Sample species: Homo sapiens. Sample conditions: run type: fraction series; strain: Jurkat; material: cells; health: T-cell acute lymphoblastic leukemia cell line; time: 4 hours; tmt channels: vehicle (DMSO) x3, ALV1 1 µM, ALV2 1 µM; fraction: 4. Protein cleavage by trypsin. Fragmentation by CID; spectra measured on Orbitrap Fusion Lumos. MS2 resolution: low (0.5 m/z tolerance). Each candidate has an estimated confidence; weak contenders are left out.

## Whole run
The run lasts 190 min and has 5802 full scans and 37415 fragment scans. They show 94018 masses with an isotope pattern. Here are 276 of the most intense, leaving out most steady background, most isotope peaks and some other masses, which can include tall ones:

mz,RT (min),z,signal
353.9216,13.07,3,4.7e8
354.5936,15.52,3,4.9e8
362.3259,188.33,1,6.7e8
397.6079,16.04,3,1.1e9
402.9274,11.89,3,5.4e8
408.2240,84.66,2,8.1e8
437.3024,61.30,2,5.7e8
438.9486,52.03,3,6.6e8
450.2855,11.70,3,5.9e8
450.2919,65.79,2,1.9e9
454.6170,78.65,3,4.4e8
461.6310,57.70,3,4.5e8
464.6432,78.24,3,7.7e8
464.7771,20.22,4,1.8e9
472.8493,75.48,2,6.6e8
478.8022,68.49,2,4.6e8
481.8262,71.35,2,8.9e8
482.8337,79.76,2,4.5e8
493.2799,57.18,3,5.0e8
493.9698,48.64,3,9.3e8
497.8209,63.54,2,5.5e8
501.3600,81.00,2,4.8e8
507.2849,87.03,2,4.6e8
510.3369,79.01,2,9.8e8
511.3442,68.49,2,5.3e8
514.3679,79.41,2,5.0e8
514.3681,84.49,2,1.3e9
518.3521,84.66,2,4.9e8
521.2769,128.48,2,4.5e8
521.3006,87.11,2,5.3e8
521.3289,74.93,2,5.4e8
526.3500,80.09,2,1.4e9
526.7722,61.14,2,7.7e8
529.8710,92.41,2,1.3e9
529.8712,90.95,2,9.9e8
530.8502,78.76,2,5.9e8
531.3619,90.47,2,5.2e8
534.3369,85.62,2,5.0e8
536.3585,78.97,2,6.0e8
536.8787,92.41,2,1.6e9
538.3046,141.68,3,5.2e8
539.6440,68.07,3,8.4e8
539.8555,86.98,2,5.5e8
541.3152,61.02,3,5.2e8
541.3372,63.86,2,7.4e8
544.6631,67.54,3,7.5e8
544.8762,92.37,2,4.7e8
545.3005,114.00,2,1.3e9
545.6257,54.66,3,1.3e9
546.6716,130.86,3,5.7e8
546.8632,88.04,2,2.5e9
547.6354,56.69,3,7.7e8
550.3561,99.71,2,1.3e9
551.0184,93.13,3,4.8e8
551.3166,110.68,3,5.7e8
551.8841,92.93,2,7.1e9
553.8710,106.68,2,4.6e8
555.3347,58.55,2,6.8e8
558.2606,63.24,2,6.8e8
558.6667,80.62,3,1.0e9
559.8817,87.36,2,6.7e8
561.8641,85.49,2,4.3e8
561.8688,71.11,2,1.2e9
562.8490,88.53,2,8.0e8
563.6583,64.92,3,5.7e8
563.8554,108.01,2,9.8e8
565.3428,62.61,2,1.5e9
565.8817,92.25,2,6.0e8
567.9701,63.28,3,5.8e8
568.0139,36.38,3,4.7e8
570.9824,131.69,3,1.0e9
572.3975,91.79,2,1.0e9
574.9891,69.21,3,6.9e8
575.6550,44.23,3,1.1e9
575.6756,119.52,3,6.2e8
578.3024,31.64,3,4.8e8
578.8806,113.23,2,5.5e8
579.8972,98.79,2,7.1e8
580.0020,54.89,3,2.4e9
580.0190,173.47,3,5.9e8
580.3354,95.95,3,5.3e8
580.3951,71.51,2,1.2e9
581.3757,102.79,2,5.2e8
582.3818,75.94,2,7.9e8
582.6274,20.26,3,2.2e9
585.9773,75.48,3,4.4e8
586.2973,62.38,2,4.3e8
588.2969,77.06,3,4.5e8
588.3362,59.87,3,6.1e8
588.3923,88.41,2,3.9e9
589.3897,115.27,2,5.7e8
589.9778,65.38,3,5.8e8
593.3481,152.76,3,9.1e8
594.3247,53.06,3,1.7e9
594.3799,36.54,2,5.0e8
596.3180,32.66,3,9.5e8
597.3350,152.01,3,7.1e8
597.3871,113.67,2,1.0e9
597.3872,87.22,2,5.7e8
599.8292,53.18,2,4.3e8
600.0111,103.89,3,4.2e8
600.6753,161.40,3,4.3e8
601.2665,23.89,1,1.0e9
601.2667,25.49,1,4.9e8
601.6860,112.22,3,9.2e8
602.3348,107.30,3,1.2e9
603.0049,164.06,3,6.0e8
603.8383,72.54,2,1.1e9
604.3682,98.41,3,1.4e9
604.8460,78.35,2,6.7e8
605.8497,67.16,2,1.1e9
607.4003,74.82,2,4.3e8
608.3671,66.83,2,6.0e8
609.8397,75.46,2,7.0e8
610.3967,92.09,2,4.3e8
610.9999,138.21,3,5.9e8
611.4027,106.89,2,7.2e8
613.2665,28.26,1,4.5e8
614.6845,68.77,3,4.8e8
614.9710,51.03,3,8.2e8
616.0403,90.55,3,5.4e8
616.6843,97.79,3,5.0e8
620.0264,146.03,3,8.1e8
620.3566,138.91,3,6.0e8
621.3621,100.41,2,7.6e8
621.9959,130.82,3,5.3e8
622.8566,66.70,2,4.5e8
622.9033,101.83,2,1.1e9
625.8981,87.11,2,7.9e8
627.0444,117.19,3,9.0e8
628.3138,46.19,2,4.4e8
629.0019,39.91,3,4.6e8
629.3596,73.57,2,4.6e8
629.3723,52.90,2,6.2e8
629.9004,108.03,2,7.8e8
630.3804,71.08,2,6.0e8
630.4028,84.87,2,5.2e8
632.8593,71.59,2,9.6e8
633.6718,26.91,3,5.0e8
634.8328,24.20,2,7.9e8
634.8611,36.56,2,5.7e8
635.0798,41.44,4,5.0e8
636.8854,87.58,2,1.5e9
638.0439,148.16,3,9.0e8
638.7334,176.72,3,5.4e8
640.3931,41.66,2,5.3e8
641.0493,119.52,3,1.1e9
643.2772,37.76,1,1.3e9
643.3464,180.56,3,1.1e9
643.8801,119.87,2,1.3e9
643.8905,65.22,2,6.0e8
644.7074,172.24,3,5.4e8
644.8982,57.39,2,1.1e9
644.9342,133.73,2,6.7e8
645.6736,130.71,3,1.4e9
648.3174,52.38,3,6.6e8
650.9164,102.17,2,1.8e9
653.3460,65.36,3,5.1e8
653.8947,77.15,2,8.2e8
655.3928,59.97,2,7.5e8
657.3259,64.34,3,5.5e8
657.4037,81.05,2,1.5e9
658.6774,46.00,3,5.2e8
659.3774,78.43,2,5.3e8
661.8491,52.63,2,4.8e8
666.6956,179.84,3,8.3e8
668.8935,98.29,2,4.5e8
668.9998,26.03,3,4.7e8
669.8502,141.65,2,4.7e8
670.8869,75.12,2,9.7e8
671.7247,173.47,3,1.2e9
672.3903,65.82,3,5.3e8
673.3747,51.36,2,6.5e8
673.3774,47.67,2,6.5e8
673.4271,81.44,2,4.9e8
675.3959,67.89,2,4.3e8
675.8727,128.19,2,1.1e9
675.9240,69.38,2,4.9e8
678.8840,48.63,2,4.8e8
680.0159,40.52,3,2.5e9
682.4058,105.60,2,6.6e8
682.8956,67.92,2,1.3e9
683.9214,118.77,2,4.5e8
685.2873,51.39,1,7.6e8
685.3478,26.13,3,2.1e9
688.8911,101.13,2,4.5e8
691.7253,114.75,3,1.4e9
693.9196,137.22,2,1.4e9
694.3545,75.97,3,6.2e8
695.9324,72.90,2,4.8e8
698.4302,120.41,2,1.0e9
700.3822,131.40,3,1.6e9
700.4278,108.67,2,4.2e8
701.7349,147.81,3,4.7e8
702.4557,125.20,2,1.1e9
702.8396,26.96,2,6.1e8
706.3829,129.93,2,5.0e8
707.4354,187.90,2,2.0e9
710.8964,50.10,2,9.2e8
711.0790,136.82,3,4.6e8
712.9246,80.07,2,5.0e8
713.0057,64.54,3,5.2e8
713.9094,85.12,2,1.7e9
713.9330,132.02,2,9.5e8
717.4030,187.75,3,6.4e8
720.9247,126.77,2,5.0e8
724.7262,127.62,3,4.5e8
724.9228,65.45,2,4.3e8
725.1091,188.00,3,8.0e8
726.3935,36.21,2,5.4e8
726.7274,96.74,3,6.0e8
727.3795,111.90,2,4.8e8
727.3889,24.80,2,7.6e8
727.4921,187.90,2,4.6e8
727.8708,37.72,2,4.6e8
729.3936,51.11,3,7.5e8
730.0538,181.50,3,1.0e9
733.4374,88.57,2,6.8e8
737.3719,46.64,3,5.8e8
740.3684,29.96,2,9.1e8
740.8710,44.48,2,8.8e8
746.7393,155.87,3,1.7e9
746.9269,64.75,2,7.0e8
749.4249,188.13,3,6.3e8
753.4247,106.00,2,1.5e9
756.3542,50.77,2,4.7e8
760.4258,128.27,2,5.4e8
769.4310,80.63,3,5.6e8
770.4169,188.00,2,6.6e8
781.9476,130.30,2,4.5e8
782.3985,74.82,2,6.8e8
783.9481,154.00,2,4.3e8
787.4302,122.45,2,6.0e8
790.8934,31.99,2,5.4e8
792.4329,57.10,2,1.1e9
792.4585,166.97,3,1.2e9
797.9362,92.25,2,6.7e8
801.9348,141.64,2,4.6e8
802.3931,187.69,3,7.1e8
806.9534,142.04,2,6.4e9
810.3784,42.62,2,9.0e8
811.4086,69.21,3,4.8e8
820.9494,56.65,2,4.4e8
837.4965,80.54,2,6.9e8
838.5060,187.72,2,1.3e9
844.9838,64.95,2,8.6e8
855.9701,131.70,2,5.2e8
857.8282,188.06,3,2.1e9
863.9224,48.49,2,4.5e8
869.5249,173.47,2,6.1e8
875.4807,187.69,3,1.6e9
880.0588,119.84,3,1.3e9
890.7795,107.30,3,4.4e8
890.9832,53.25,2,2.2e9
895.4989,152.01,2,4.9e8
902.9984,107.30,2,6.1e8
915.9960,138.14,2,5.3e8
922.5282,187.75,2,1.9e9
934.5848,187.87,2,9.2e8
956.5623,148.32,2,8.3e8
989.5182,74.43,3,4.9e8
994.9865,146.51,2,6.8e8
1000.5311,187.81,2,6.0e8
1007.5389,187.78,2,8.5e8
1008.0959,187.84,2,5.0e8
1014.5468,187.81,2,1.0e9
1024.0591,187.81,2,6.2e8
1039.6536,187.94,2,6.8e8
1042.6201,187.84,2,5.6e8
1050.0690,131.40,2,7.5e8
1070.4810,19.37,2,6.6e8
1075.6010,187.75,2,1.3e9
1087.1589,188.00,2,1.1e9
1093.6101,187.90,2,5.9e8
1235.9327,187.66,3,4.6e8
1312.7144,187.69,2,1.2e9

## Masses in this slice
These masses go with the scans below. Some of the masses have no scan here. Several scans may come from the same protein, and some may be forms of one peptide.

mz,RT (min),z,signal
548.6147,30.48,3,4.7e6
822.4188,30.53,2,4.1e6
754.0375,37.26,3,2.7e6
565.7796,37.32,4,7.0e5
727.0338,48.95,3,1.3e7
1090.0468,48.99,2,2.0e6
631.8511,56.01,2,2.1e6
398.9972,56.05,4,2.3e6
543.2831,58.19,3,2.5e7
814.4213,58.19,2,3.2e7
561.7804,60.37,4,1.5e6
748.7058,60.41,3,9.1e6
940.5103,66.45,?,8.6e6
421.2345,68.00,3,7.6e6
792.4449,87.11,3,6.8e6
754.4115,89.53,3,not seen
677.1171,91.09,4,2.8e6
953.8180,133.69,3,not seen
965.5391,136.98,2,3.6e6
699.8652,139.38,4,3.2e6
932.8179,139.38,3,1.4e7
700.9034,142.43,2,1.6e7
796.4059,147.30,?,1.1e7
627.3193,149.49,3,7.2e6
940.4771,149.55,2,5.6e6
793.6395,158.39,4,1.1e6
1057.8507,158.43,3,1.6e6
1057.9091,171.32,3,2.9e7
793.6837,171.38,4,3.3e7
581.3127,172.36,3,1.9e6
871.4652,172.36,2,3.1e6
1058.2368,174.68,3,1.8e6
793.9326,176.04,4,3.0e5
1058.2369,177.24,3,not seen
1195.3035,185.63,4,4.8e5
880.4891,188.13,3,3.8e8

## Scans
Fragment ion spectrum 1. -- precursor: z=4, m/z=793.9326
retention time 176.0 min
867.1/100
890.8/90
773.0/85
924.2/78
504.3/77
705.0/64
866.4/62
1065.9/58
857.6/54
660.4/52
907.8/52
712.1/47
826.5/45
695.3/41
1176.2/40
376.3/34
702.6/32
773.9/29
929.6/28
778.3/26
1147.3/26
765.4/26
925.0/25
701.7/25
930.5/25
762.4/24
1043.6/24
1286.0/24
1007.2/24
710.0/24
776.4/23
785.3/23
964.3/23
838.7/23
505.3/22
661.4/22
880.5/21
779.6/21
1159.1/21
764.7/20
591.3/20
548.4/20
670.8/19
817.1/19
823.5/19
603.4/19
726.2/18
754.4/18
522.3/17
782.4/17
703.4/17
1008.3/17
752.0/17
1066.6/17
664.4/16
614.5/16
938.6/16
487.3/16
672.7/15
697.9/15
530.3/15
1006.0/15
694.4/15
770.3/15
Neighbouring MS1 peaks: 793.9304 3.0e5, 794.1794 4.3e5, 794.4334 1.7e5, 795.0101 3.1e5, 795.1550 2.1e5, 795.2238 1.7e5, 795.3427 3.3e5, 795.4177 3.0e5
Identified fragments: [(376.3, "y1"), (487.3, "y2-NH3"), (504.3, "y2"), (505.3, "y2+i"), (522.3, "y7^2"), (603.4, "y3"), (660.4, "y4"), (661.4, "y4+i"), (712.1, "b11^2"), (817.1, "b13^2"), (823.5, "y5"), (866.4, "b14^2"), (880.5, "y6"), (924.2, "b15^2"), (1007.2, "b17-H2O^2"), (1043.6, "y7"), (1065.9, "b18^2"), (1147.3, "b19^2"), (1286.0, "b22^2")]
Candidates:
1) [TMT6plex]-IDSIPHLNN[Deamidated]STPLVDPSVYGYGVQK[TMT6plex] - 0.45
2) [TMT6plex]-IDSIPHLN[Deamidated]NSTPLVDPSVYGYGVQK[TMT6plex] - 0.45

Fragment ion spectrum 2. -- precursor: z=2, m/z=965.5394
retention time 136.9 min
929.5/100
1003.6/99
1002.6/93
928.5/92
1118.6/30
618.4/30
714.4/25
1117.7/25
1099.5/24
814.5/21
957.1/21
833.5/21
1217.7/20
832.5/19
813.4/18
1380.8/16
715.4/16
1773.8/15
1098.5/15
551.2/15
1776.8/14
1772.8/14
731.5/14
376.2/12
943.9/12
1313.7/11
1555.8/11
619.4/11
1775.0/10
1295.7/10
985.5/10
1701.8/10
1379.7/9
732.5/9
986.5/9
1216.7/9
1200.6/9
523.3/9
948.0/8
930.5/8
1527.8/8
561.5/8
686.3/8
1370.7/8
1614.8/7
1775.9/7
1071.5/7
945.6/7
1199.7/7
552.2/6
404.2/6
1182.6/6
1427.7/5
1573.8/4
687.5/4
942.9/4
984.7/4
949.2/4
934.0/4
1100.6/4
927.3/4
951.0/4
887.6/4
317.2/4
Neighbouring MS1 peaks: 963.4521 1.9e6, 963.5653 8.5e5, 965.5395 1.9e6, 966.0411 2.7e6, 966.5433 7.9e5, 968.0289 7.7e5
Identified fragments: none made
Candidates: no peptide assigned

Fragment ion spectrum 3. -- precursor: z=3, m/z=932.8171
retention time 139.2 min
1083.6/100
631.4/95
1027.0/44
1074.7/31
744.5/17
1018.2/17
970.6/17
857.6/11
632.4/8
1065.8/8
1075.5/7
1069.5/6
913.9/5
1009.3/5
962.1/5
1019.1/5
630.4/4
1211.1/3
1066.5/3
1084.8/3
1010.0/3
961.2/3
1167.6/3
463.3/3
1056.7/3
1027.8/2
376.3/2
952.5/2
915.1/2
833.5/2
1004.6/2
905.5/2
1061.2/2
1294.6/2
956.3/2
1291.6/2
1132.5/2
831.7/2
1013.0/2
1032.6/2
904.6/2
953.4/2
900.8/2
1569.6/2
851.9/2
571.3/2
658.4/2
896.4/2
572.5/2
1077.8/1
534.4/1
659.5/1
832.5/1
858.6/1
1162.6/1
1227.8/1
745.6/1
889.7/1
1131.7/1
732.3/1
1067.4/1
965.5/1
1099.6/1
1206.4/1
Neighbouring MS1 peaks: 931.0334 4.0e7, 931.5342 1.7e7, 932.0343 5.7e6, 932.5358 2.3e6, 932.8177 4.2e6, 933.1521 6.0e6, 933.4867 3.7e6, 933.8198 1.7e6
Identified fragments: [(376.3, "y1"), (463.3, "y2"), (631.4, "y4"), (632.4, "y4+i"), (744.5, "y5"), (745.6, "y5+i"), (857.6, "y6"), (858.6, "y6+i"), (952.5, "b9"), (953.4, "b9+i"), (970.6, "y7 or b18^2"), (1018.2, "b19-H2O^2"), (1027.0, "b19^2"), (1074.7, "b20-H2O^2"), (1083.6, "b20^2"), (1167.6, "b22^2"), (1211.1, "b23^2")]
Candidates:
1) NGPGFHNDIDSNSTIQEILIPASK[TMT6plex] - 0.99

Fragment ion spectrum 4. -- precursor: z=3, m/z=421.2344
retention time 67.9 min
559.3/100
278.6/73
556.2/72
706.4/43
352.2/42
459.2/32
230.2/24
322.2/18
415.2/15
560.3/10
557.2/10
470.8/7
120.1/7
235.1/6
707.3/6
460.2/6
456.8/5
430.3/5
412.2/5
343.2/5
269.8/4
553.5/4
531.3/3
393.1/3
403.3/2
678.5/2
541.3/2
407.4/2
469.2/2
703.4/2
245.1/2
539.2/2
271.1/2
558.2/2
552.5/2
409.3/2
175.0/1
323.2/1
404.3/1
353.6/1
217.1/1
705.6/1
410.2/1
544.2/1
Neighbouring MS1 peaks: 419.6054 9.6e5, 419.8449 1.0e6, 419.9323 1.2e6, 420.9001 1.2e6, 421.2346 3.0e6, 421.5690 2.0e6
Identified fragments: [(120.1, "imm(F)"), (230.2, "y3^2"), (278.6, "y4^2"), (322.2, "y2"), (343.2, "b1"), (352.2, "y5^2"), (412.2, "b2-H2O"), (415.2, "precursor-H2O^3"), (430.3, "b2"), (459.2, "y3"), (470.8, "b6^2"), (531.3, "a3"), (541.3, "b3-H2O"), (556.2, "y4"), (557.2, "y4+i"), (559.3, "b3"), (560.3, "b3+i"), (703.4, "y5"), (706.4, "b4"), (707.3, "b4+i")]
Candidates:
1) [TMT6plex]-LSEFPHFR - 0.99

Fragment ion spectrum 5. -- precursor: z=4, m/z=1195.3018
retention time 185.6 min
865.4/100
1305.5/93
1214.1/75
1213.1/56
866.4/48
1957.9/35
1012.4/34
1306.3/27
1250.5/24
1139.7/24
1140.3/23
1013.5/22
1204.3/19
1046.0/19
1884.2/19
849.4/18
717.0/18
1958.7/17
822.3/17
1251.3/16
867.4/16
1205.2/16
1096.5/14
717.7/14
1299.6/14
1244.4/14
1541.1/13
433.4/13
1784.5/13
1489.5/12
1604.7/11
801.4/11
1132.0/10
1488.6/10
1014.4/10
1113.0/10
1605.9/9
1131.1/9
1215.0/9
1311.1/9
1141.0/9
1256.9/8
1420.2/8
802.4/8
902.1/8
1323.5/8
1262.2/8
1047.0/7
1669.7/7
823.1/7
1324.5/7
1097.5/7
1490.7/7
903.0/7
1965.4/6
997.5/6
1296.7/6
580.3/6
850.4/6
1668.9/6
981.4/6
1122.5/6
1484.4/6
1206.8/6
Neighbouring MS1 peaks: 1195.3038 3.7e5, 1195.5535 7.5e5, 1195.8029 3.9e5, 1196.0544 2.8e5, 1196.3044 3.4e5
Identified fragments: [(433.4, "y6^2"), (580.3, "y3"), (717.7, "b10^2"), (822.3, "b12^2"), (865.4, "y6"), (866.4, "y6+i"), (981.4, "b15^2"), (997.5, "b7-H2O"), (1012.4, "y7"), (1013.5, "y7+i"), (1046.0, "b16^2"), (1096.5, "b17^2"), (1140.3, "b18^2"), (1250.5, "y20^2"), (1262.2, "b20^2"), (1296.7, "b21-H2O^2"), (1305.5, "b21^2"), (1484.4, "b24^2"), (1488.6, "y25^2"), (1541.1, "b25^2"), (1604.7, "b26^2"), (1668.9, "b27^2"), (1884.2, "b31^2"), (1957.9, "b32^2")]
Candidates:
1) [TMT6plex]-SVDN[Deamidated]TMHC[Carbamidomethyl]EEPIC[Carbamidomethyl]GTETSFPSPMEIQQTESLFPSTGM[Oxidation]K[TMT6plex] - 0.75
2) none of these - 0.25

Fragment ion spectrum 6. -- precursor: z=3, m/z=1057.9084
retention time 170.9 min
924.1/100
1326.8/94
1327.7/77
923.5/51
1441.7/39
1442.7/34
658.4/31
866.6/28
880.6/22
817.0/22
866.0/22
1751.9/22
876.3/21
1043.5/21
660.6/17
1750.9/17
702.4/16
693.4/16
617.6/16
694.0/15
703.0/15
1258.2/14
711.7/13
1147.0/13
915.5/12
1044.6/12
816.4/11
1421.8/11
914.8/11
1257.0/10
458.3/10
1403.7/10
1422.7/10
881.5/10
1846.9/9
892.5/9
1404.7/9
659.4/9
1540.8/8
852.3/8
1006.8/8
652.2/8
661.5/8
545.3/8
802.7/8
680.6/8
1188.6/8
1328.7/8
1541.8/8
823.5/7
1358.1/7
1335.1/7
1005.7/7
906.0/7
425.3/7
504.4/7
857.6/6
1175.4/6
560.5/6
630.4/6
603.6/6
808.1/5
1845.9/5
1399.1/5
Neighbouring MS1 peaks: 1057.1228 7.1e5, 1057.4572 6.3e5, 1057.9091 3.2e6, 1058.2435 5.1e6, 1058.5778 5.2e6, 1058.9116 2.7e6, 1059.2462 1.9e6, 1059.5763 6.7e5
Identified fragments: [(458.3, "b2"), (504.4, "y2"), (545.3, "b3"), (560.5, "b8^2"), (603.6, "y3"), (617.6, "b9^2"), (630.4, "a4"), (658.4, "b4"), (659.4, "b4+i"), (660.6, "y4"), (661.5, "y4+i"), (711.7, "b11^2"), (816.4, "b13^2"), (823.5, "y5"), (866.0, "b14^2"), (876.3, "y14^2"), (880.6, "y6"), (881.5, "y6+i"), (892.5, "b6"), (923.5, "b15^2"), (1005.7, "b7"), (1006.8, "b17-H2O^2"), (1043.5, "y7"), (1044.6, "y7+i"), (1147.0, "b19^2"), (1175.4, "b20^2"), (1257.0, "b21^2"), (1326.8, "y10"), (1327.7, "y10+i"), (1399.1, "b24^2"), (1403.7, "b11-H2O"), (1421.8, "b11"), (1422.7, "b11+i"), (1441.7, "y11"), (1442.7, "y11+i"), (1540.8, "y12"), (1541.8, "y12+i"), (1750.9, "y14"), (1751.9, "y14+i"), (1845.9, "b15")]
Candidates:
1) [TMT6plex]-IDSIPHLNNSTPLVDPSVYGYGVQK[TMT6plex] - 0.99

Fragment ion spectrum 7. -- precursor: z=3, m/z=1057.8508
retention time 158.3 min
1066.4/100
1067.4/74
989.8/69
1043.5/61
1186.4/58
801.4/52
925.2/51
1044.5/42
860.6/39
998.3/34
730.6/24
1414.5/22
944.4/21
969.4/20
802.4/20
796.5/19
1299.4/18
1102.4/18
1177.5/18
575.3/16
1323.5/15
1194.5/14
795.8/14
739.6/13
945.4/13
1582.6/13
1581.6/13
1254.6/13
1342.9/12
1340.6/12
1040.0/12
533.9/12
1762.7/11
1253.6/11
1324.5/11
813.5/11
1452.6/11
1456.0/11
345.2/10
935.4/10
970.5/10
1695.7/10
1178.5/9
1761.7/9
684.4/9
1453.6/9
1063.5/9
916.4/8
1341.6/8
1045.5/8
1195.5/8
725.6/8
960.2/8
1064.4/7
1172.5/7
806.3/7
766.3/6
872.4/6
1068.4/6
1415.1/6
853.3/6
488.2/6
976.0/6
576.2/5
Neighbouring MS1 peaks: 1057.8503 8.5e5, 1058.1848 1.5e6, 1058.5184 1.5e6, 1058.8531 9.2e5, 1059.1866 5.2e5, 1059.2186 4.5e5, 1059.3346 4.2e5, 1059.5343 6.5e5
Identified fragments: [(345.2, "b1"), (488.2, "y4"), (533.9, "y10^2"), (575.3, "y5"), (576.2, "y5+i"), (684.4, "b4"), (739.6, "b11^2"), (795.8, "b12^2"), (801.4, "y7"), (802.4, "y7+i"), (813.5, "b5"), (860.6, "b13^2"), (872.4, "y8"), (916.4, "y16^2 or a6"), (925.2, "b14^2"), (944.4, "b6"), (945.4, "b6+i"), (960.2, "y17^2"), (969.4, "y9"), (970.5, "y9+i"), (989.8, "b15^2"), (1043.5, "b7"), (1044.5, "b7+i"), (1066.4, "y10"), (1067.4, "y10+i"), (1102.4, "b17^2"), (1186.4, "b19^2"), (1194.5, "y11"), (1195.5, "y11+i"), (1253.6, "b9"), (1299.4, "b21^2"), (1323.5, "y12"), (1324.5, "y12+i"), (1340.6, "b10"), (1341.6, "b10+i"), (1342.9, "b22^2"), (1414.5, "y25^2"), (1452.6, "y13"), (1453.6, "y13+i"), (1456.0, "b24^2"), (1581.6, "y14"), (1582.6, "y14+i")]
Candidates:
1) [TMT6plex]-DPLEEMVPLSHLEEEQPPAPESPESR - 0.99

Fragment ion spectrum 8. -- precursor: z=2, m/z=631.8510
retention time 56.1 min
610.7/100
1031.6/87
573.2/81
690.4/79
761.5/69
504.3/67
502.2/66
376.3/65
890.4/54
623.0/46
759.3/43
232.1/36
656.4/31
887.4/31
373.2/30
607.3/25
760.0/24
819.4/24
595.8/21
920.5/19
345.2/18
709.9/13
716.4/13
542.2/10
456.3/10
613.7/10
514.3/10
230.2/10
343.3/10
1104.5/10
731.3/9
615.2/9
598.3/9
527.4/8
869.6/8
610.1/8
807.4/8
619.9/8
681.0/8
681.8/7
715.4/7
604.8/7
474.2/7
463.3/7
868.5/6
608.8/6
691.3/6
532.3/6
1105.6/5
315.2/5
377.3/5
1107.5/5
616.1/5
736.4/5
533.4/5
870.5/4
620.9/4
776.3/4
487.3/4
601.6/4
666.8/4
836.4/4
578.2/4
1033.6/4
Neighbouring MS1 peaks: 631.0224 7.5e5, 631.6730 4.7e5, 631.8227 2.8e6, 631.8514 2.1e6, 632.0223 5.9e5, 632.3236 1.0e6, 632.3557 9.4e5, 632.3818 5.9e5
Identified fragments: [(232.1, "y2"), (315.2, "a1"), (343.3, "b1"), (456.3, "b2"), (527.4, "b3"), (607.3, "y5"), (623.0, "precursor-H2O^2"), (656.4, "b4"), (736.4, "y6"), (807.4, "y7"), (819.4, "b5"), (920.5, "y8"), (1031.6, "b7")]
Candidates:
1) [TMT6plex]-ILAEYPDGR - 0.99

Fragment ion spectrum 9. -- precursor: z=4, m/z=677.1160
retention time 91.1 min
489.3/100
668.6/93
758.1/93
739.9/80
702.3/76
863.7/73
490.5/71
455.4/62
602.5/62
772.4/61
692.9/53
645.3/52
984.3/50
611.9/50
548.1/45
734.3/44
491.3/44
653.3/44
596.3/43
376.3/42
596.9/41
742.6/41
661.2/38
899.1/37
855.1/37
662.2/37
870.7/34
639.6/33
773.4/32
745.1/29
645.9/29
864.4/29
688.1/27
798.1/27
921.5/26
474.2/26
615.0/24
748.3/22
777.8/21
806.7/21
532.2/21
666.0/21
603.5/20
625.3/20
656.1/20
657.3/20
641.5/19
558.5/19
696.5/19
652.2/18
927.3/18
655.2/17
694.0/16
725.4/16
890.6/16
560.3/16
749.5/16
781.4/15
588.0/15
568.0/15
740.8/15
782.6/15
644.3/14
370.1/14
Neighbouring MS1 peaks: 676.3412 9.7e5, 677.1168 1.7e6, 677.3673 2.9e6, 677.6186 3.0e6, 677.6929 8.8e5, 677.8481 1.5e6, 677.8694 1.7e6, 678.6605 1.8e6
Identified fragments: [(376.3, "y1"), (455.4, "b6^2"), (474.2, "b2"), (489.3, "y2"), (548.1, "b8^2 or y7^2"), (602.5, "y3"), (603.5, "y3+i"), (611.9, "b9^2"), (644.3, "b4"), (661.2, "y9^2"), (702.3, "b16^3"), (742.6, "y10^2"), (745.1, "y17^3"), (758.1, "b11^2"), (772.4, "b5"), (773.4, "b5+i"), (806.7, "y11^2 or b12^2"), (863.7, "y12^2"), (870.7, "b13^2"), (899.1, "y13^2"), (984.3, "b15^2")]
Candidates:
1) [TMT6plex]-EDGLQHANQYEPQLNHLLK[TMT6plex] - 0.99

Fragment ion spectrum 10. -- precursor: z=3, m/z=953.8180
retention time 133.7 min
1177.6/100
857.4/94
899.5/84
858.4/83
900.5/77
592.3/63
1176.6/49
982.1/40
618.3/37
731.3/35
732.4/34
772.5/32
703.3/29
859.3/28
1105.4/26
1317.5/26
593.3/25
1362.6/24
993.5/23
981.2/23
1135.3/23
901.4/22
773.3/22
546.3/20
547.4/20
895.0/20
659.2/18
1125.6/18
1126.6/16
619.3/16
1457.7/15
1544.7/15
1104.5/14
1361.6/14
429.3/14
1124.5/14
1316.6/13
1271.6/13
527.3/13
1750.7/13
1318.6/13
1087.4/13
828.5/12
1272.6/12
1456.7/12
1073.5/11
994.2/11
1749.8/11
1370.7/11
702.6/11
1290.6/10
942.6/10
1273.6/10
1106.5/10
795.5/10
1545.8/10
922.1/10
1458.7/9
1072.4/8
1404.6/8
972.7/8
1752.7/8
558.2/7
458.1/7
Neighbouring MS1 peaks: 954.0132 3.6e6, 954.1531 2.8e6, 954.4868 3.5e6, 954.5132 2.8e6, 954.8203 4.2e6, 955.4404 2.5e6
Identified fragments: [(429.3, "y8^2"), (592.3, "y5"), (593.3, "y5+i"), (702.6, "y13^2"), (772.5, "b15^2"), (828.5, "b7"), (857.4, "y8"), (899.5, "b8"), (981.2, "y19^2"), (1072.4, "y10"), (1124.5, "b11"), (1125.6, "b22-H2O^2"), (1271.6, "b12"), (1272.6, "b12+i"), (1316.6, "y12"), (1456.7, "b14")]
Candidates:
1) [TMT6plex]-VGGTNLGAPGAFGQSPFSQPPAPPHQN - 0.90

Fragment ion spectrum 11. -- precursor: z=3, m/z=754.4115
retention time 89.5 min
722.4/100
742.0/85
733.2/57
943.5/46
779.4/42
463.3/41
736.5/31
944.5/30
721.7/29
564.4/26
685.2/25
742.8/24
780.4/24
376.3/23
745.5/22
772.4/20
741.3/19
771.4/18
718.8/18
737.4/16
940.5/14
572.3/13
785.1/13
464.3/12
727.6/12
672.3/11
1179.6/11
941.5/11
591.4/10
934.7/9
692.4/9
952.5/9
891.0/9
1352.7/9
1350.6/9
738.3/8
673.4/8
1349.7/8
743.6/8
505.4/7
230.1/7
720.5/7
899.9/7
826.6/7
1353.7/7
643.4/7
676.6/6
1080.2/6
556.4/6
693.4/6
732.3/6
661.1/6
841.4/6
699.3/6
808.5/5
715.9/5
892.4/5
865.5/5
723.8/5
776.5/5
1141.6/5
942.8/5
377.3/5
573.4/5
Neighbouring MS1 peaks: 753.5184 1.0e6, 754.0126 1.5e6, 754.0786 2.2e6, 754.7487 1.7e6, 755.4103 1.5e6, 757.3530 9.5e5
Identified fragments: [(376.3, "y1"), (377.3, "y1+i"), (463.3, "y2"), (464.3, "y2+i"), (505.4, "b8-H2O^2"), (572.3, "b3"), (591.4, "y3"), (661.1, "y10^2"), (685.2, "b11^2"), (692.4, "y4"), (732.3, "b12-H2O^2"), (741.3, "b12^2"), (779.4, "y5"), (780.4, "y5+i"), (785.1, "b13^2"), (826.6, "b14-H2O^2"), (841.4, "b6"), (899.9, "b15^2"), (940.5, "b7"), (941.5, "b7+i")]
Candidates:
1) [TMT6plex]-EVNPGDVSLNNISTQSK[TMT6plex] with an M+1 precursor - 0.70
2) [TMT6plex]-EVNPGDVSLN[Deamidated]NISTQSK[TMT6plex] - 0.15
3) [TMT6plex]-EVNPGDVSLNN[Deamidated]ISTQSK[TMT6plex] - 0.05

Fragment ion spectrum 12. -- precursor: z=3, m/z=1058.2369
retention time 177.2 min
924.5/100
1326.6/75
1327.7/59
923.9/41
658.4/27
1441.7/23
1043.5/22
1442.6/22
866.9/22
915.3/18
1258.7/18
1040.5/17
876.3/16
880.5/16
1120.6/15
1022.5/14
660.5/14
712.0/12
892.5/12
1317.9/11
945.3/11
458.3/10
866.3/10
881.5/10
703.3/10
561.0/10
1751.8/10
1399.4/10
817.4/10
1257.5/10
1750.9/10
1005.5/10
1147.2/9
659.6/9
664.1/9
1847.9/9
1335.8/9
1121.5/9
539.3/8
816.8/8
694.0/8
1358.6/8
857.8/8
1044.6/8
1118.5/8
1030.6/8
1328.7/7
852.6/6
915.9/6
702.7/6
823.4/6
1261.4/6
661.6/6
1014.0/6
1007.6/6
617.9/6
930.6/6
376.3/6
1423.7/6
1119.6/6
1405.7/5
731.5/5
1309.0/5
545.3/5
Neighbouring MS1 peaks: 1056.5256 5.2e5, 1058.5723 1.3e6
Compared with scan 6, the neutral mass is about 0.99 Da heavier. The peaks in common include that scan's y4, y5, y6, y7, y10, y11, y14 and y14^2.
Identified fragments: [(376.3, "y1"), (458.3, "b2"), (545.3, "b3"), (561.0, "b8^2"), (617.9, "b9^2"), (658.4, "b4"), (660.5, "y4"), (661.6, "y4+i"), (664.1, "y10^2"), (712.0, "b11^2"), (817.4, "b13^2"), (823.4, "y5"), (866.3, "b14^2"), (876.3, "y14^2"), (880.5, "y6"), (881.5, "y6+i"), (892.5, "b6"), (924.5, "b15^2"), (1005.5, "b7"), (1043.5, "y7"), (1044.6, "y7+i"), (1120.6, "b8"), (1121.5, "b8+i"), (1147.2, "b19^2"), (1326.6, "y10"), (1327.7, "y10+i"), (1358.6, "y23^2"), (1399.4, "b24^2"), (1405.7, "b11-NH3"), (1423.7, "y11-H2O"), (1441.7, "y11"), (1442.6, "y11+i"), (1750.9, "y14"), (1751.8, "y14+i")]
Candidates:
1) [TMT6plex]-IDSIPHLN[Deamidated]NSTPLVDPSVYGYGVQK[TMT6plex] - 0.75
2) [TMT6plex]-IDSIPHLNN[Deamidated]STPLVDPSVYGYGVQK[TMT6plex] - 0.20

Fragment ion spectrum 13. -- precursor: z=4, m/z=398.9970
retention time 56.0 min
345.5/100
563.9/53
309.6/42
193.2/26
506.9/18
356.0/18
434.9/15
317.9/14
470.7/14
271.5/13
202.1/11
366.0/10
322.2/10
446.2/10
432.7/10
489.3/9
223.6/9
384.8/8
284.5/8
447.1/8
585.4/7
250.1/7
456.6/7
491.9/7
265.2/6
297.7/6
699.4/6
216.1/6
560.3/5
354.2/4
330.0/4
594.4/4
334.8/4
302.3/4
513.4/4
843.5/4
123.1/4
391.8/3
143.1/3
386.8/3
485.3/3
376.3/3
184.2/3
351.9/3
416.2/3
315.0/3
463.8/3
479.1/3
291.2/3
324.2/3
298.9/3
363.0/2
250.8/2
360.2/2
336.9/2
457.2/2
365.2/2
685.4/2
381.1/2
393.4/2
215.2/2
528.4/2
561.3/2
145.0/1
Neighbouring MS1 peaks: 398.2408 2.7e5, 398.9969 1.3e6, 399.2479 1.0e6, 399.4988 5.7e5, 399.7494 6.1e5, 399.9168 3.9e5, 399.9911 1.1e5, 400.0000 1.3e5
Identified fragments: [(345.5, "b6^3"), (354.2, "y4^2"), (366.0, "b4^2"), (376.3, "y1"), (432.7, "y5^2"), (434.9, "b5-H2O^2"), (446.2, "b2"), (489.3, "y2"), (560.3, "y3"), (561.3, "y3+i")]
Candidates:
1) [TMT6plex]-DTRQRFAIK[TMT6plex] - 0.99

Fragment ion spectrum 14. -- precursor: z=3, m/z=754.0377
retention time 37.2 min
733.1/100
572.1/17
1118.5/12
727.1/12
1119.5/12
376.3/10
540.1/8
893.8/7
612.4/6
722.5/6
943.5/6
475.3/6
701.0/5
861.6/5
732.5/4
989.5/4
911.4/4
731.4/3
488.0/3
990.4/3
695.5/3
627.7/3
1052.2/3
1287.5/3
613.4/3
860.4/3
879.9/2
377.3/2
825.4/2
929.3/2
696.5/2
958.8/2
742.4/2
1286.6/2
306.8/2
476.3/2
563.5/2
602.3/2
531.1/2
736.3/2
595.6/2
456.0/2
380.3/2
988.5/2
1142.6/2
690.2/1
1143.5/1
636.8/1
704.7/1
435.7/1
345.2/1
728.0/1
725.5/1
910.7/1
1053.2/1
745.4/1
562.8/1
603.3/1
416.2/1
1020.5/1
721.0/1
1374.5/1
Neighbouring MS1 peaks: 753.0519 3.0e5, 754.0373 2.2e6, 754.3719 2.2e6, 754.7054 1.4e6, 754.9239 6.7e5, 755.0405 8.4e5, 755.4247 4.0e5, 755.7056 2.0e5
Identified fragments: [(376.3, "y1"), (377.3, "y1+i"), (475.3, "y2"), (476.3, "y2+i"), (488.0, "y6^2"), (572.1, "y8^2"), (612.4, "y3"), (613.4, "y3+i"), (701.0, "y10^2"), (731.4, "b4"), (860.4, "b5"), (989.5, "b6"), (1118.5, "b7"), (1286.6, "b9")]
Candidates:
1) [TMT6plex]-DAWEEEEPASQM[Oxidation]HVK[TMT6plex] - 0.99

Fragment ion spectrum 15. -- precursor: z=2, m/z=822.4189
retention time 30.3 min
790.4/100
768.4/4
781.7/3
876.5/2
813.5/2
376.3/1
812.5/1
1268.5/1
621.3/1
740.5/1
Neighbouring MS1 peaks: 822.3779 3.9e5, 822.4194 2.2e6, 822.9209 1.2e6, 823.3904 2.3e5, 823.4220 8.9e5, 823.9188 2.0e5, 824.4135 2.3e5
Identified fragments: [(621.3, "b4"), (768.4, "b5"), (813.5, "precursor-H2O^2"), (876.5, "y6"), (1268.5, "b10")]
Candidates:
1) [TMT6plex]-SSGC[Carbamidomethyl]FPNM[Oxidation]AAK[TMT6plex] - 0.90

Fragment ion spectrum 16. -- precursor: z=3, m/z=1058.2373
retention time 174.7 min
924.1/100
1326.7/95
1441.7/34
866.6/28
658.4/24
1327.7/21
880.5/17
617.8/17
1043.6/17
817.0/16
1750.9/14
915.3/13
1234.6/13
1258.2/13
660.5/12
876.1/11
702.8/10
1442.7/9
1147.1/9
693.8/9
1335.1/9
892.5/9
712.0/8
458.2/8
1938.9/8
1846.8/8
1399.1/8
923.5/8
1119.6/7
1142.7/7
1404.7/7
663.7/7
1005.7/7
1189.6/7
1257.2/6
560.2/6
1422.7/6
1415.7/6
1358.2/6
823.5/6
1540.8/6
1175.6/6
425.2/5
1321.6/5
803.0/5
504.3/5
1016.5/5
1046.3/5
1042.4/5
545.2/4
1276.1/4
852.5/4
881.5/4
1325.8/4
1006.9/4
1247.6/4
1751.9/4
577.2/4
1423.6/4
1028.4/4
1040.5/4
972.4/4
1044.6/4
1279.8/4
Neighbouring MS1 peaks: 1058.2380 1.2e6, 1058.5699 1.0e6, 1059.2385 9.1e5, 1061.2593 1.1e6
Against scan 6, the neutral mass is about 0.99 Da heavier. The peaks in common include scan 6's y5, y6, y7, y10, y11, y12, y14 and y14^2.
Identified fragments: [(458.2, "b2"), (504.3, "y2"), (545.2, "b3"), (617.8, "b9^2"), (658.4, "b4"), (660.5, "y4"), (712.0, "b11^2"), (817.0, "b13^2"), (823.5, "y5"), (866.6, "b14^2"), (876.1, "y14^2"), (880.5, "y6"), (881.5, "y6+i"), (892.5, "b6"), (915.3, "b15-H2O^2"), (924.1, "b15^2"), (972.4, "b16^2"), (1005.7, "b7"), (1016.5, "b17^2"), (1043.6, "y7"), (1044.6, "y7+i"), (1119.6, "b8"), (1142.7, "y8"), (1147.1, "b19^2"), (1175.6, "b20^2"), (1234.6, "b9"), (1257.2, "b21^2"), (1258.2, "y21^2"), (1321.6, "b10"), (1326.7, "y10"), (1327.7, "y10+i"), (1335.1, "b23^2"), (1358.2, "y23^2"), (1404.7, "b11-H2O"), (1415.7, "y24^2"), (1422.7, "b11"), (1423.6, "b11+i"), (1441.7, "y11"), (1442.7, "y11+i"), (1540.8, "y12"), (1750.9, "y14"), (1751.9, "y14+i"), (1846.8, "b15"), (1938.9, "y16")]
Candidates:
1) [TMT6plex]-IDSIPHLNN[Deamidated]STPLVDPSVYGYGVQK[TMT6plex] - 0.95

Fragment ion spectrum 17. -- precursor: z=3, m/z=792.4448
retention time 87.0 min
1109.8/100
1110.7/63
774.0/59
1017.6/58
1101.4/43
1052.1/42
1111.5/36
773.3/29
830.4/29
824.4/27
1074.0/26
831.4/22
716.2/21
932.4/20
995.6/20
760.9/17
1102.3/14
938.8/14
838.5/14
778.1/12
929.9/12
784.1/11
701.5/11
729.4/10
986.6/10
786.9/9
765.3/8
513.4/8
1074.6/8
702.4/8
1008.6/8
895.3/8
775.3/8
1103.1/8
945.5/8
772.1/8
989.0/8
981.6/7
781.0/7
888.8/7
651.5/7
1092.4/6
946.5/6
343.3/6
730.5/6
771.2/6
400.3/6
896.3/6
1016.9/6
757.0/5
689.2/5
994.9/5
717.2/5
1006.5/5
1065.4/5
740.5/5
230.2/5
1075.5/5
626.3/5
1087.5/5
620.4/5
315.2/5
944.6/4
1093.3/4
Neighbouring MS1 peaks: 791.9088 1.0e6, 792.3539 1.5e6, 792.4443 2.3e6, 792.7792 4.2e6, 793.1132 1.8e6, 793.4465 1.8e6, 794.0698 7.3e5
Identified fragments: [(315.2, "a1"), (343.3, "b1"), (400.3, "b2"), (513.4, "b3"), (651.5, "b8^2"), (701.5, "y6"), (716.2, "b9^2 or y10^2"), (729.4, "b5"), (730.5, "b5+i"), (773.3, "y11^2 or b10^2"), (824.4, "y12^2"), (830.4, "y7 or b6"), (838.5, "b11^2"), (888.8, "y13^2"), (895.3, "b12^2"), (929.9, "b13-NH3^2 or b13-H2O^2"), (932.4, "y14^2"), (938.8, "b13^2"), (944.6, "b7"), (945.5, "y8"), (994.9, "b14^2"), (1074.6, "y9"), (1075.5, "y9+i"), (1101.4, "b16^2")]
Candidates:
1) [TMT6plex]-IGISETNK[TMT6plex]EDENSLLVR - 0.99

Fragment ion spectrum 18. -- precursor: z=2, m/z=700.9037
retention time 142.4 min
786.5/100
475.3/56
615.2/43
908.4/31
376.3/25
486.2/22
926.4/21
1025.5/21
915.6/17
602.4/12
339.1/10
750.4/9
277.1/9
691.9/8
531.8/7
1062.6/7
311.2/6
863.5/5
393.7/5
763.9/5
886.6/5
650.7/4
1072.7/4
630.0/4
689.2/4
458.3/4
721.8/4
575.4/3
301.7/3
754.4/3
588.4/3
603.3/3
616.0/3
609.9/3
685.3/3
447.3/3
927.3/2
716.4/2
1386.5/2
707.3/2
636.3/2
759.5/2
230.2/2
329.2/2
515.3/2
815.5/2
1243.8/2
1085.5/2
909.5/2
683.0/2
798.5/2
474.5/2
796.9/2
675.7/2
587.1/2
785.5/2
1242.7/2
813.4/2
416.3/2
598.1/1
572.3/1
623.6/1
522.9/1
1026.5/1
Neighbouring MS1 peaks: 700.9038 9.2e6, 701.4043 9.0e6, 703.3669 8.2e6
Identified fragments: none made
Candidates: none found

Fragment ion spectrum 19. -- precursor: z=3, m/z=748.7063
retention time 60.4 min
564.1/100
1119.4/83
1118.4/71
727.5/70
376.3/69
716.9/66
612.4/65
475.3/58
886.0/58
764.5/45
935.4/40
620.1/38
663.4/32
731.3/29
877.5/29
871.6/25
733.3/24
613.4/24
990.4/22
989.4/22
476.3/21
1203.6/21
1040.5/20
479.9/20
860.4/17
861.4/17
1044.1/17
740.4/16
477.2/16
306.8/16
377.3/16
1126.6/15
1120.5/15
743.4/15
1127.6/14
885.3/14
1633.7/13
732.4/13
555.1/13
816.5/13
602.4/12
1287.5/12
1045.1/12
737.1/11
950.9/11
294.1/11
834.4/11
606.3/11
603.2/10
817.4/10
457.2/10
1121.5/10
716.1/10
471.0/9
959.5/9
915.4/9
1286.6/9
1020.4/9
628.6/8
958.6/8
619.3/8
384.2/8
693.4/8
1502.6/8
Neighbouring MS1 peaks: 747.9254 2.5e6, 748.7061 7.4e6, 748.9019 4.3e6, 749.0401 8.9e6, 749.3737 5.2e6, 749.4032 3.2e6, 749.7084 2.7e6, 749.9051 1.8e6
Relative to scan 14, this peptide measures about 15.99 Da lighter. Recurring here: that scan's b4, b5, b6, b7, b9, y1, y2 and y3. Moved by the same mass, divided by the ion's charge: that scan's y6^2 to 479.9, y8^2 to 564.1.
Identified fragments: [(306.8, "y3^2"), (376.3, "y1"), (377.3, "y1+i"), (475.3, "y2"), (476.3, "y2+i"), (479.9, "y6^2"), (564.1, "y8^2"), (602.4, "b3"), (612.4, "y3"), (613.4, "y3+i"), (619.3, "y9-H2O^2"), (628.6, "y9^2"), (731.3, "b4"), (732.4, "b4+i"), (743.4, "y4"), (860.4, "b5"), (885.3, "b13^2"), (915.4, "y13^2"), (935.4, "b14^2"), (950.9, "y14^2"), (958.6, "y6"), (989.4, "b6"), (1118.4, "b7"), (1126.6, "y8"), (1286.6, "b9")]
Candidates:
1) [TMT6plex]-DAWEEEEPASQMHVK[TMT6plex] - 0.99

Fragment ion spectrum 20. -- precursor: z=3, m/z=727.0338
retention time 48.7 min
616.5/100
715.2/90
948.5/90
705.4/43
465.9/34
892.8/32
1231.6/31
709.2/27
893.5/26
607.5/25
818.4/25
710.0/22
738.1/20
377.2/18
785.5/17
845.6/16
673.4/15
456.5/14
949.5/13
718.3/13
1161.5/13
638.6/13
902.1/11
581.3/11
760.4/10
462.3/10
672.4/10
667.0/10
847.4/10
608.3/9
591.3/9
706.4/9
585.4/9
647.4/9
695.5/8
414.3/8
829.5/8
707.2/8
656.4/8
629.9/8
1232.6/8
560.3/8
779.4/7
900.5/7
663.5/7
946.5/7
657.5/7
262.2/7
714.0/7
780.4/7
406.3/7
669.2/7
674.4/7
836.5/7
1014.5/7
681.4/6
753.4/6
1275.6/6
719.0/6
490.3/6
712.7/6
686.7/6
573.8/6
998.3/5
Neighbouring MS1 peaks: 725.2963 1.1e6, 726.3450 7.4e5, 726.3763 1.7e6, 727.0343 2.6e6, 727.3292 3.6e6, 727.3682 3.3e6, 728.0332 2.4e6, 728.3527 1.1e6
Identified fragments: [(262.2, "y2"), (377.2, "y3"), (462.3, "b2"), (490.3, "y4"), (573.8, "b9^2"), (591.3, "y5"), (607.5, "y11-H2O^2"), (616.5, "y11^2"), (656.4, "b4-NH3"), (667.0, "y12^2"), (672.4, "b11-H2O^2"), (673.4, "b4"), (674.4, "b4+i"), (681.4, "b11^2"), (705.4, "y6"), (706.4, "y6+i"), (738.1, "b12^2"), (760.4, "b5"), (818.4, "y7"), (829.5, "b6-H2O"), (836.5, "b14-H2O^2"), (845.6, "b14^2"), (847.4, "b6"), (892.8, "b15-H2O^2"), (902.1, "b15^2"), (946.5, "y8"), (948.5, "b7"), (949.5, "b7+i"), (1231.6, "y11"), (1232.6, "y11+i")]
Candidates:
1) [TMT6plex]-TMPNSSTPTSQINTIDSR - 0.99

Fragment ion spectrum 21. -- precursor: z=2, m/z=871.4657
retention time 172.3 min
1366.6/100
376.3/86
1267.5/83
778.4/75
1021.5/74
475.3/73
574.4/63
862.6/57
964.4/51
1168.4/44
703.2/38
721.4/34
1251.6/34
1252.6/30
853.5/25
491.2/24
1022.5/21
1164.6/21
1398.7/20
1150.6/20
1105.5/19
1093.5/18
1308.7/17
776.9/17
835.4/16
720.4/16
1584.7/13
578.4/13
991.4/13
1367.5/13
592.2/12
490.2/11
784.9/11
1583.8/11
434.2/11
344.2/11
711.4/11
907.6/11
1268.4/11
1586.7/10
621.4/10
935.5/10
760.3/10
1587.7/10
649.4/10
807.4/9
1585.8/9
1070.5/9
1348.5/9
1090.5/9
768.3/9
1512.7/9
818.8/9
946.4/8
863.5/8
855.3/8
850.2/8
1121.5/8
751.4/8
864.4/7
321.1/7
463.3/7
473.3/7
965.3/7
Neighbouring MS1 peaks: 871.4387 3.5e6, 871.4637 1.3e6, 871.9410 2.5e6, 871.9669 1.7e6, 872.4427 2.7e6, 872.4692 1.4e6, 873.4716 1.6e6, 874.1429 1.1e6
Identified fragments: [(344.2, "b1"), (463.3, "a2"), (490.2, "y4"), (491.2, "b2"), (578.4, "b3"), (621.4, "a4"), (649.4, "b4"), (720.4, "b5"), (751.4, "y6"), (807.4, "b6"), (862.6, "precursor-H2O^2"), (935.5, "y8"), (991.4, "b8"), (1022.5, "y9"), (1093.5, "y10"), (1105.5, "b9"), (1164.6, "y11"), (1251.6, "y12"), (1398.7, "y13")]
Candidates:
1) [TMT6plex]-NFSAASALNFPFAR - 0.99

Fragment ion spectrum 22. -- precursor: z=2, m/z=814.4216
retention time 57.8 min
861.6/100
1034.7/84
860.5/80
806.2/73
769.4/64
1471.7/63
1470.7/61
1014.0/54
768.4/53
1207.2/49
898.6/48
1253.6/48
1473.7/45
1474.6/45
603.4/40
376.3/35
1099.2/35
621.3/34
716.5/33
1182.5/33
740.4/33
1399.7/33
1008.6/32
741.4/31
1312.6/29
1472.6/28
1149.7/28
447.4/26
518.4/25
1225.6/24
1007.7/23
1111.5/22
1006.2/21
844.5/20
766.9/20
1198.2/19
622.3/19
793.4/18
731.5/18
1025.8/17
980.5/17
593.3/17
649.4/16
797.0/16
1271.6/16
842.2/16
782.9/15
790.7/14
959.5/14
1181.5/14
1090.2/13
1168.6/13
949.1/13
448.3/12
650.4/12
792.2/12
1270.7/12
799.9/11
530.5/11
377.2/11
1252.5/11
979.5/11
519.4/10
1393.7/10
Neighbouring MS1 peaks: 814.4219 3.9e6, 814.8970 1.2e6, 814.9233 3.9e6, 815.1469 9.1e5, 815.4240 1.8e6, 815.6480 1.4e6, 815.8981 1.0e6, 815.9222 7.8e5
Relative to scan 15, this peptide measures about 15.99 Da lighter. The peaks in common include that scan's b4 and b5. Moved by the same mass: scan 15's b10 to 1252.5, y6 to 860.5.
Identified fragments: [(376.3, "y1 or a2"), (447.4, "y2"), (518.4, "y3"), (519.4, "y3+i"), (593.3, "a4"), (603.4, "b4-H2O"), (621.3, "b4"), (649.4, "y4"), (768.4, "b5"), (860.5, "y6"), (979.5, "b7"), (1007.7, "y7"), (1181.5, "b9"), (1252.5, "b10")]
Candidates:
1) [TMT6plex]-SSGC[Carbamidomethyl]FPNMAAK[TMT6plex] - 0.99

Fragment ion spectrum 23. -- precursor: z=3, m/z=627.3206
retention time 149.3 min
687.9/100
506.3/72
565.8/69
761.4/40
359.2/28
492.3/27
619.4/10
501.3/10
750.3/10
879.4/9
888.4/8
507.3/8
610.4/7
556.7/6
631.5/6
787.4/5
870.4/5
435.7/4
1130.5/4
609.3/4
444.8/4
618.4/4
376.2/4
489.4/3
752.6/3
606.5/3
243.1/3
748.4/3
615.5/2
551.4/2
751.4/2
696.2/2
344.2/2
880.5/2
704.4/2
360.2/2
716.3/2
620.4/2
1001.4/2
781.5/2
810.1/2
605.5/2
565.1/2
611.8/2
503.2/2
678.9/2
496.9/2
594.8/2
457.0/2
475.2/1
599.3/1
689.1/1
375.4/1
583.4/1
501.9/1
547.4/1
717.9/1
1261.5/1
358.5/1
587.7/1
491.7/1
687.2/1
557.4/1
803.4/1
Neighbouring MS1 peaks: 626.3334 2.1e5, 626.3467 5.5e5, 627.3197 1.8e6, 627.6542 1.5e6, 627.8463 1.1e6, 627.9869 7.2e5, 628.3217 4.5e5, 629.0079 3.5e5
Identified fragments: [(344.2, "b1"), (359.2, "y3"), (360.2, "y3+i"), (492.3, "b7-H2O^2"), (501.3, "b7^2"), (506.3, "y4"), (507.3, "y4+i"), (556.7, "b8-H2O^2"), (565.8, "b8^2"), (619.4, "y5"), (620.4, "y5+i"), (631.5, "b9^2"), (687.9, "b10^2"), (716.3, "b4"), (750.3, "y6"), (751.4, "y6+i"), (761.4, "b11^2"), (787.4, "b5"), (870.4, "b6-H2O"), (879.4, "y7"), (880.5, "y7+i"), (888.4, "b6"), (1130.5, "b8")]
Candidates:
1) [TMT6plex]-NDQEATLEMLFPSR - 0.99

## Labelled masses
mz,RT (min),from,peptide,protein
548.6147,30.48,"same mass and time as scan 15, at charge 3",[TMT6plex]-SSGC[Carbamidomethyl]FPNM[Oxidation]AAK[TMT6plex],FUBP3
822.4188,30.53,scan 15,[TMT6plex]-SSGC[Carbamidomethyl]FPNM[Oxidation]AAK[TMT6plex],FUBP3
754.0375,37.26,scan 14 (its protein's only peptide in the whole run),[TMT6plex]-DAWEEEEPASQM[Oxidation]HVK[TMT6plex],PLEKHG4 (rests on one peptide)
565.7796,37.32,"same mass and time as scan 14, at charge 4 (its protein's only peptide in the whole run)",[TMT6plex]-DAWEEEEPASQM[Oxidation]HVK[TMT6plex],PLEKHG4 (rests on one peptide)
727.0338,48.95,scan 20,[TMT6plex]-TMPNSSTPTSQINTIDSR,TOPBP1
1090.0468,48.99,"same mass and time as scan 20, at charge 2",[TMT6plex]-TMPNSSTPTSQINTIDSR,TOPBP1
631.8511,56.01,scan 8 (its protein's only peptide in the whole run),[TMT6plex]-ILAEYPDGR,ESCO1 (rests on one peptide)
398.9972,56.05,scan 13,[TMT6plex]-DTRQRFAIK[TMT6plex],MAST3
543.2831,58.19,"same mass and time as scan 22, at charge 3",[TMT6plex]-SSGC[Carbamidomethyl]FPNMAAK[TMT6plex],FUBP3
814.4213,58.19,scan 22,[TMT6plex]-SSGC[Carbamidomethyl]FPNMAAK[TMT6plex],FUBP3
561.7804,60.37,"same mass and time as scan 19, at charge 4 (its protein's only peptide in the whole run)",[TMT6plex]-DAWEEEEPASQMHVK[TMT6plex],PLEKHG4 (rests on one peptide)
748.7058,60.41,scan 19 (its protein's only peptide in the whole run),[TMT6plex]-DAWEEEEPASQMHVK[TMT6plex],PLEKHG4 (rests on one peptide)
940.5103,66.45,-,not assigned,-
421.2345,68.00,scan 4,[TMT6plex]-LSEFPHFR,CASP8AP2
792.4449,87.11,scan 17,[TMT6plex]-IGISETNK[TMT6plex]EDENSLLVR,CASP8AP2
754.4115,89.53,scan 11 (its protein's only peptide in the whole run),[TMT6plex]-EVNPGDVSLNNISTQSK[TMT6plex] with an M+1 precursor (uncertain),ZGRF1 (rests on one peptide)
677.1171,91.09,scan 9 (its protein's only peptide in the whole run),[TMT6plex]-EDGLQHANQYEPQLNHLLK[TMT6plex],ZGRF1 (rests on one peptide)
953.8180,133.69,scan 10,[TMT6plex]-VGGTNLGAPGAFGQSPFSQPPAPPHQN,FUBP3
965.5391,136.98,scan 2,not assigned,-
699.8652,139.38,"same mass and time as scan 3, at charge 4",NGPGFHNDIDSNSTIQEILIPASK[TMT6plex],FUBP3
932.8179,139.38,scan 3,NGPGFHNDIDSNSTIQEILIPASK[TMT6plex],FUBP3
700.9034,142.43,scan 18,not assigned,-
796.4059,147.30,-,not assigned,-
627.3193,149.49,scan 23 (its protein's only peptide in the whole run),[TMT6plex]-NDQEATLEMLFPSR,MAP4K1 (rests on one peptide)
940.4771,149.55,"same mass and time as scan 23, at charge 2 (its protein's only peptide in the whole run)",[TMT6plex]-NDQEATLEMLFPSR,MAP4K1 (rests on one peptide)
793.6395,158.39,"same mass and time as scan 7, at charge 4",[TMT6plex]-DPLEEMVPLSHLEEEQPPAPESPESR,MAST3
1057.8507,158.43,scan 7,[TMT6plex]-DPLEEMVPLSHLEEEQPPAPESPESR,MAST3
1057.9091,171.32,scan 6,[TMT6plex]-IDSIPHLNNSTPLVDPSVYGYGVQK[TMT6plex],FUBP3
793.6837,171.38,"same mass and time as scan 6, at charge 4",[TMT6plex]-IDSIPHLNNSTPLVDPSVYGYGVQK[TMT6plex],FUBP3
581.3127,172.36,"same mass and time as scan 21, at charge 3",[TMT6plex]-NFSAASALNFPFAR,MAST3
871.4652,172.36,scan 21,[TMT6plex]-NFSAASALNFPFAR,MAST3
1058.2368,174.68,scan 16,[TMT6plex]-IDSIPHLNN[Deamidated]STPLVDPSVYGYGVQK[TMT6plex],FUBP3
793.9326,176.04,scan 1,[TMT6plex]-IDSIPHLNN[Deamidated]STPLVDPSVYGYGVQK[TMT6plex] (site uncertain),FUBP3
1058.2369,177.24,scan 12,[TMT6plex]-IDSIPHLN[Deamidated]NSTPLVDPSVYGYGVQK[TMT6plex] (site uncertain),FUBP3
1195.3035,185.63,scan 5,[TMT6plex]-SVDN[Deamidated]TMHC[Carbamidomethyl]EEPIC[Carbamidomethyl]GTETSFPSPMEIQQTESLFPSTGM[Oxidation]K[TMT6plex] (uncertain),"CASP8AP2, if the peptide is right"
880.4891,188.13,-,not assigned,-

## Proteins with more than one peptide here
- Scans 1, 3, 6, 10, 12, 15, 16 and 22: 4 peptides of Far upstream element-binding protein 3 (FUBP3, Q96I24). These scans cover residues 33-57, 150-173, 425-451 and 457-467 of its 572 residues.
- Scans 4 and 17: 2 peptides of CASP8-associated protein 2 (CASP8AP2, Q9UKL3). These scans cover residues 140-147 and 646-662 of its 1982 residues. Scan 5 may belong here too.
- Scans 7, 13 and 21: 3 peptides of Microtubule-associated serine/threonine-protein kinase 3 (MAST3, O60307). These scans cover residues 64-77, 327-352 and 388-396 of its 1309 residues.
- Scans 9 and 11: 2 peptides of 5'-3' DNA helicase ZGRF1 (ZGRF1, Q86YA3). These scans cover residues 1129-1145 and 2060-2078 of its 2104 residues.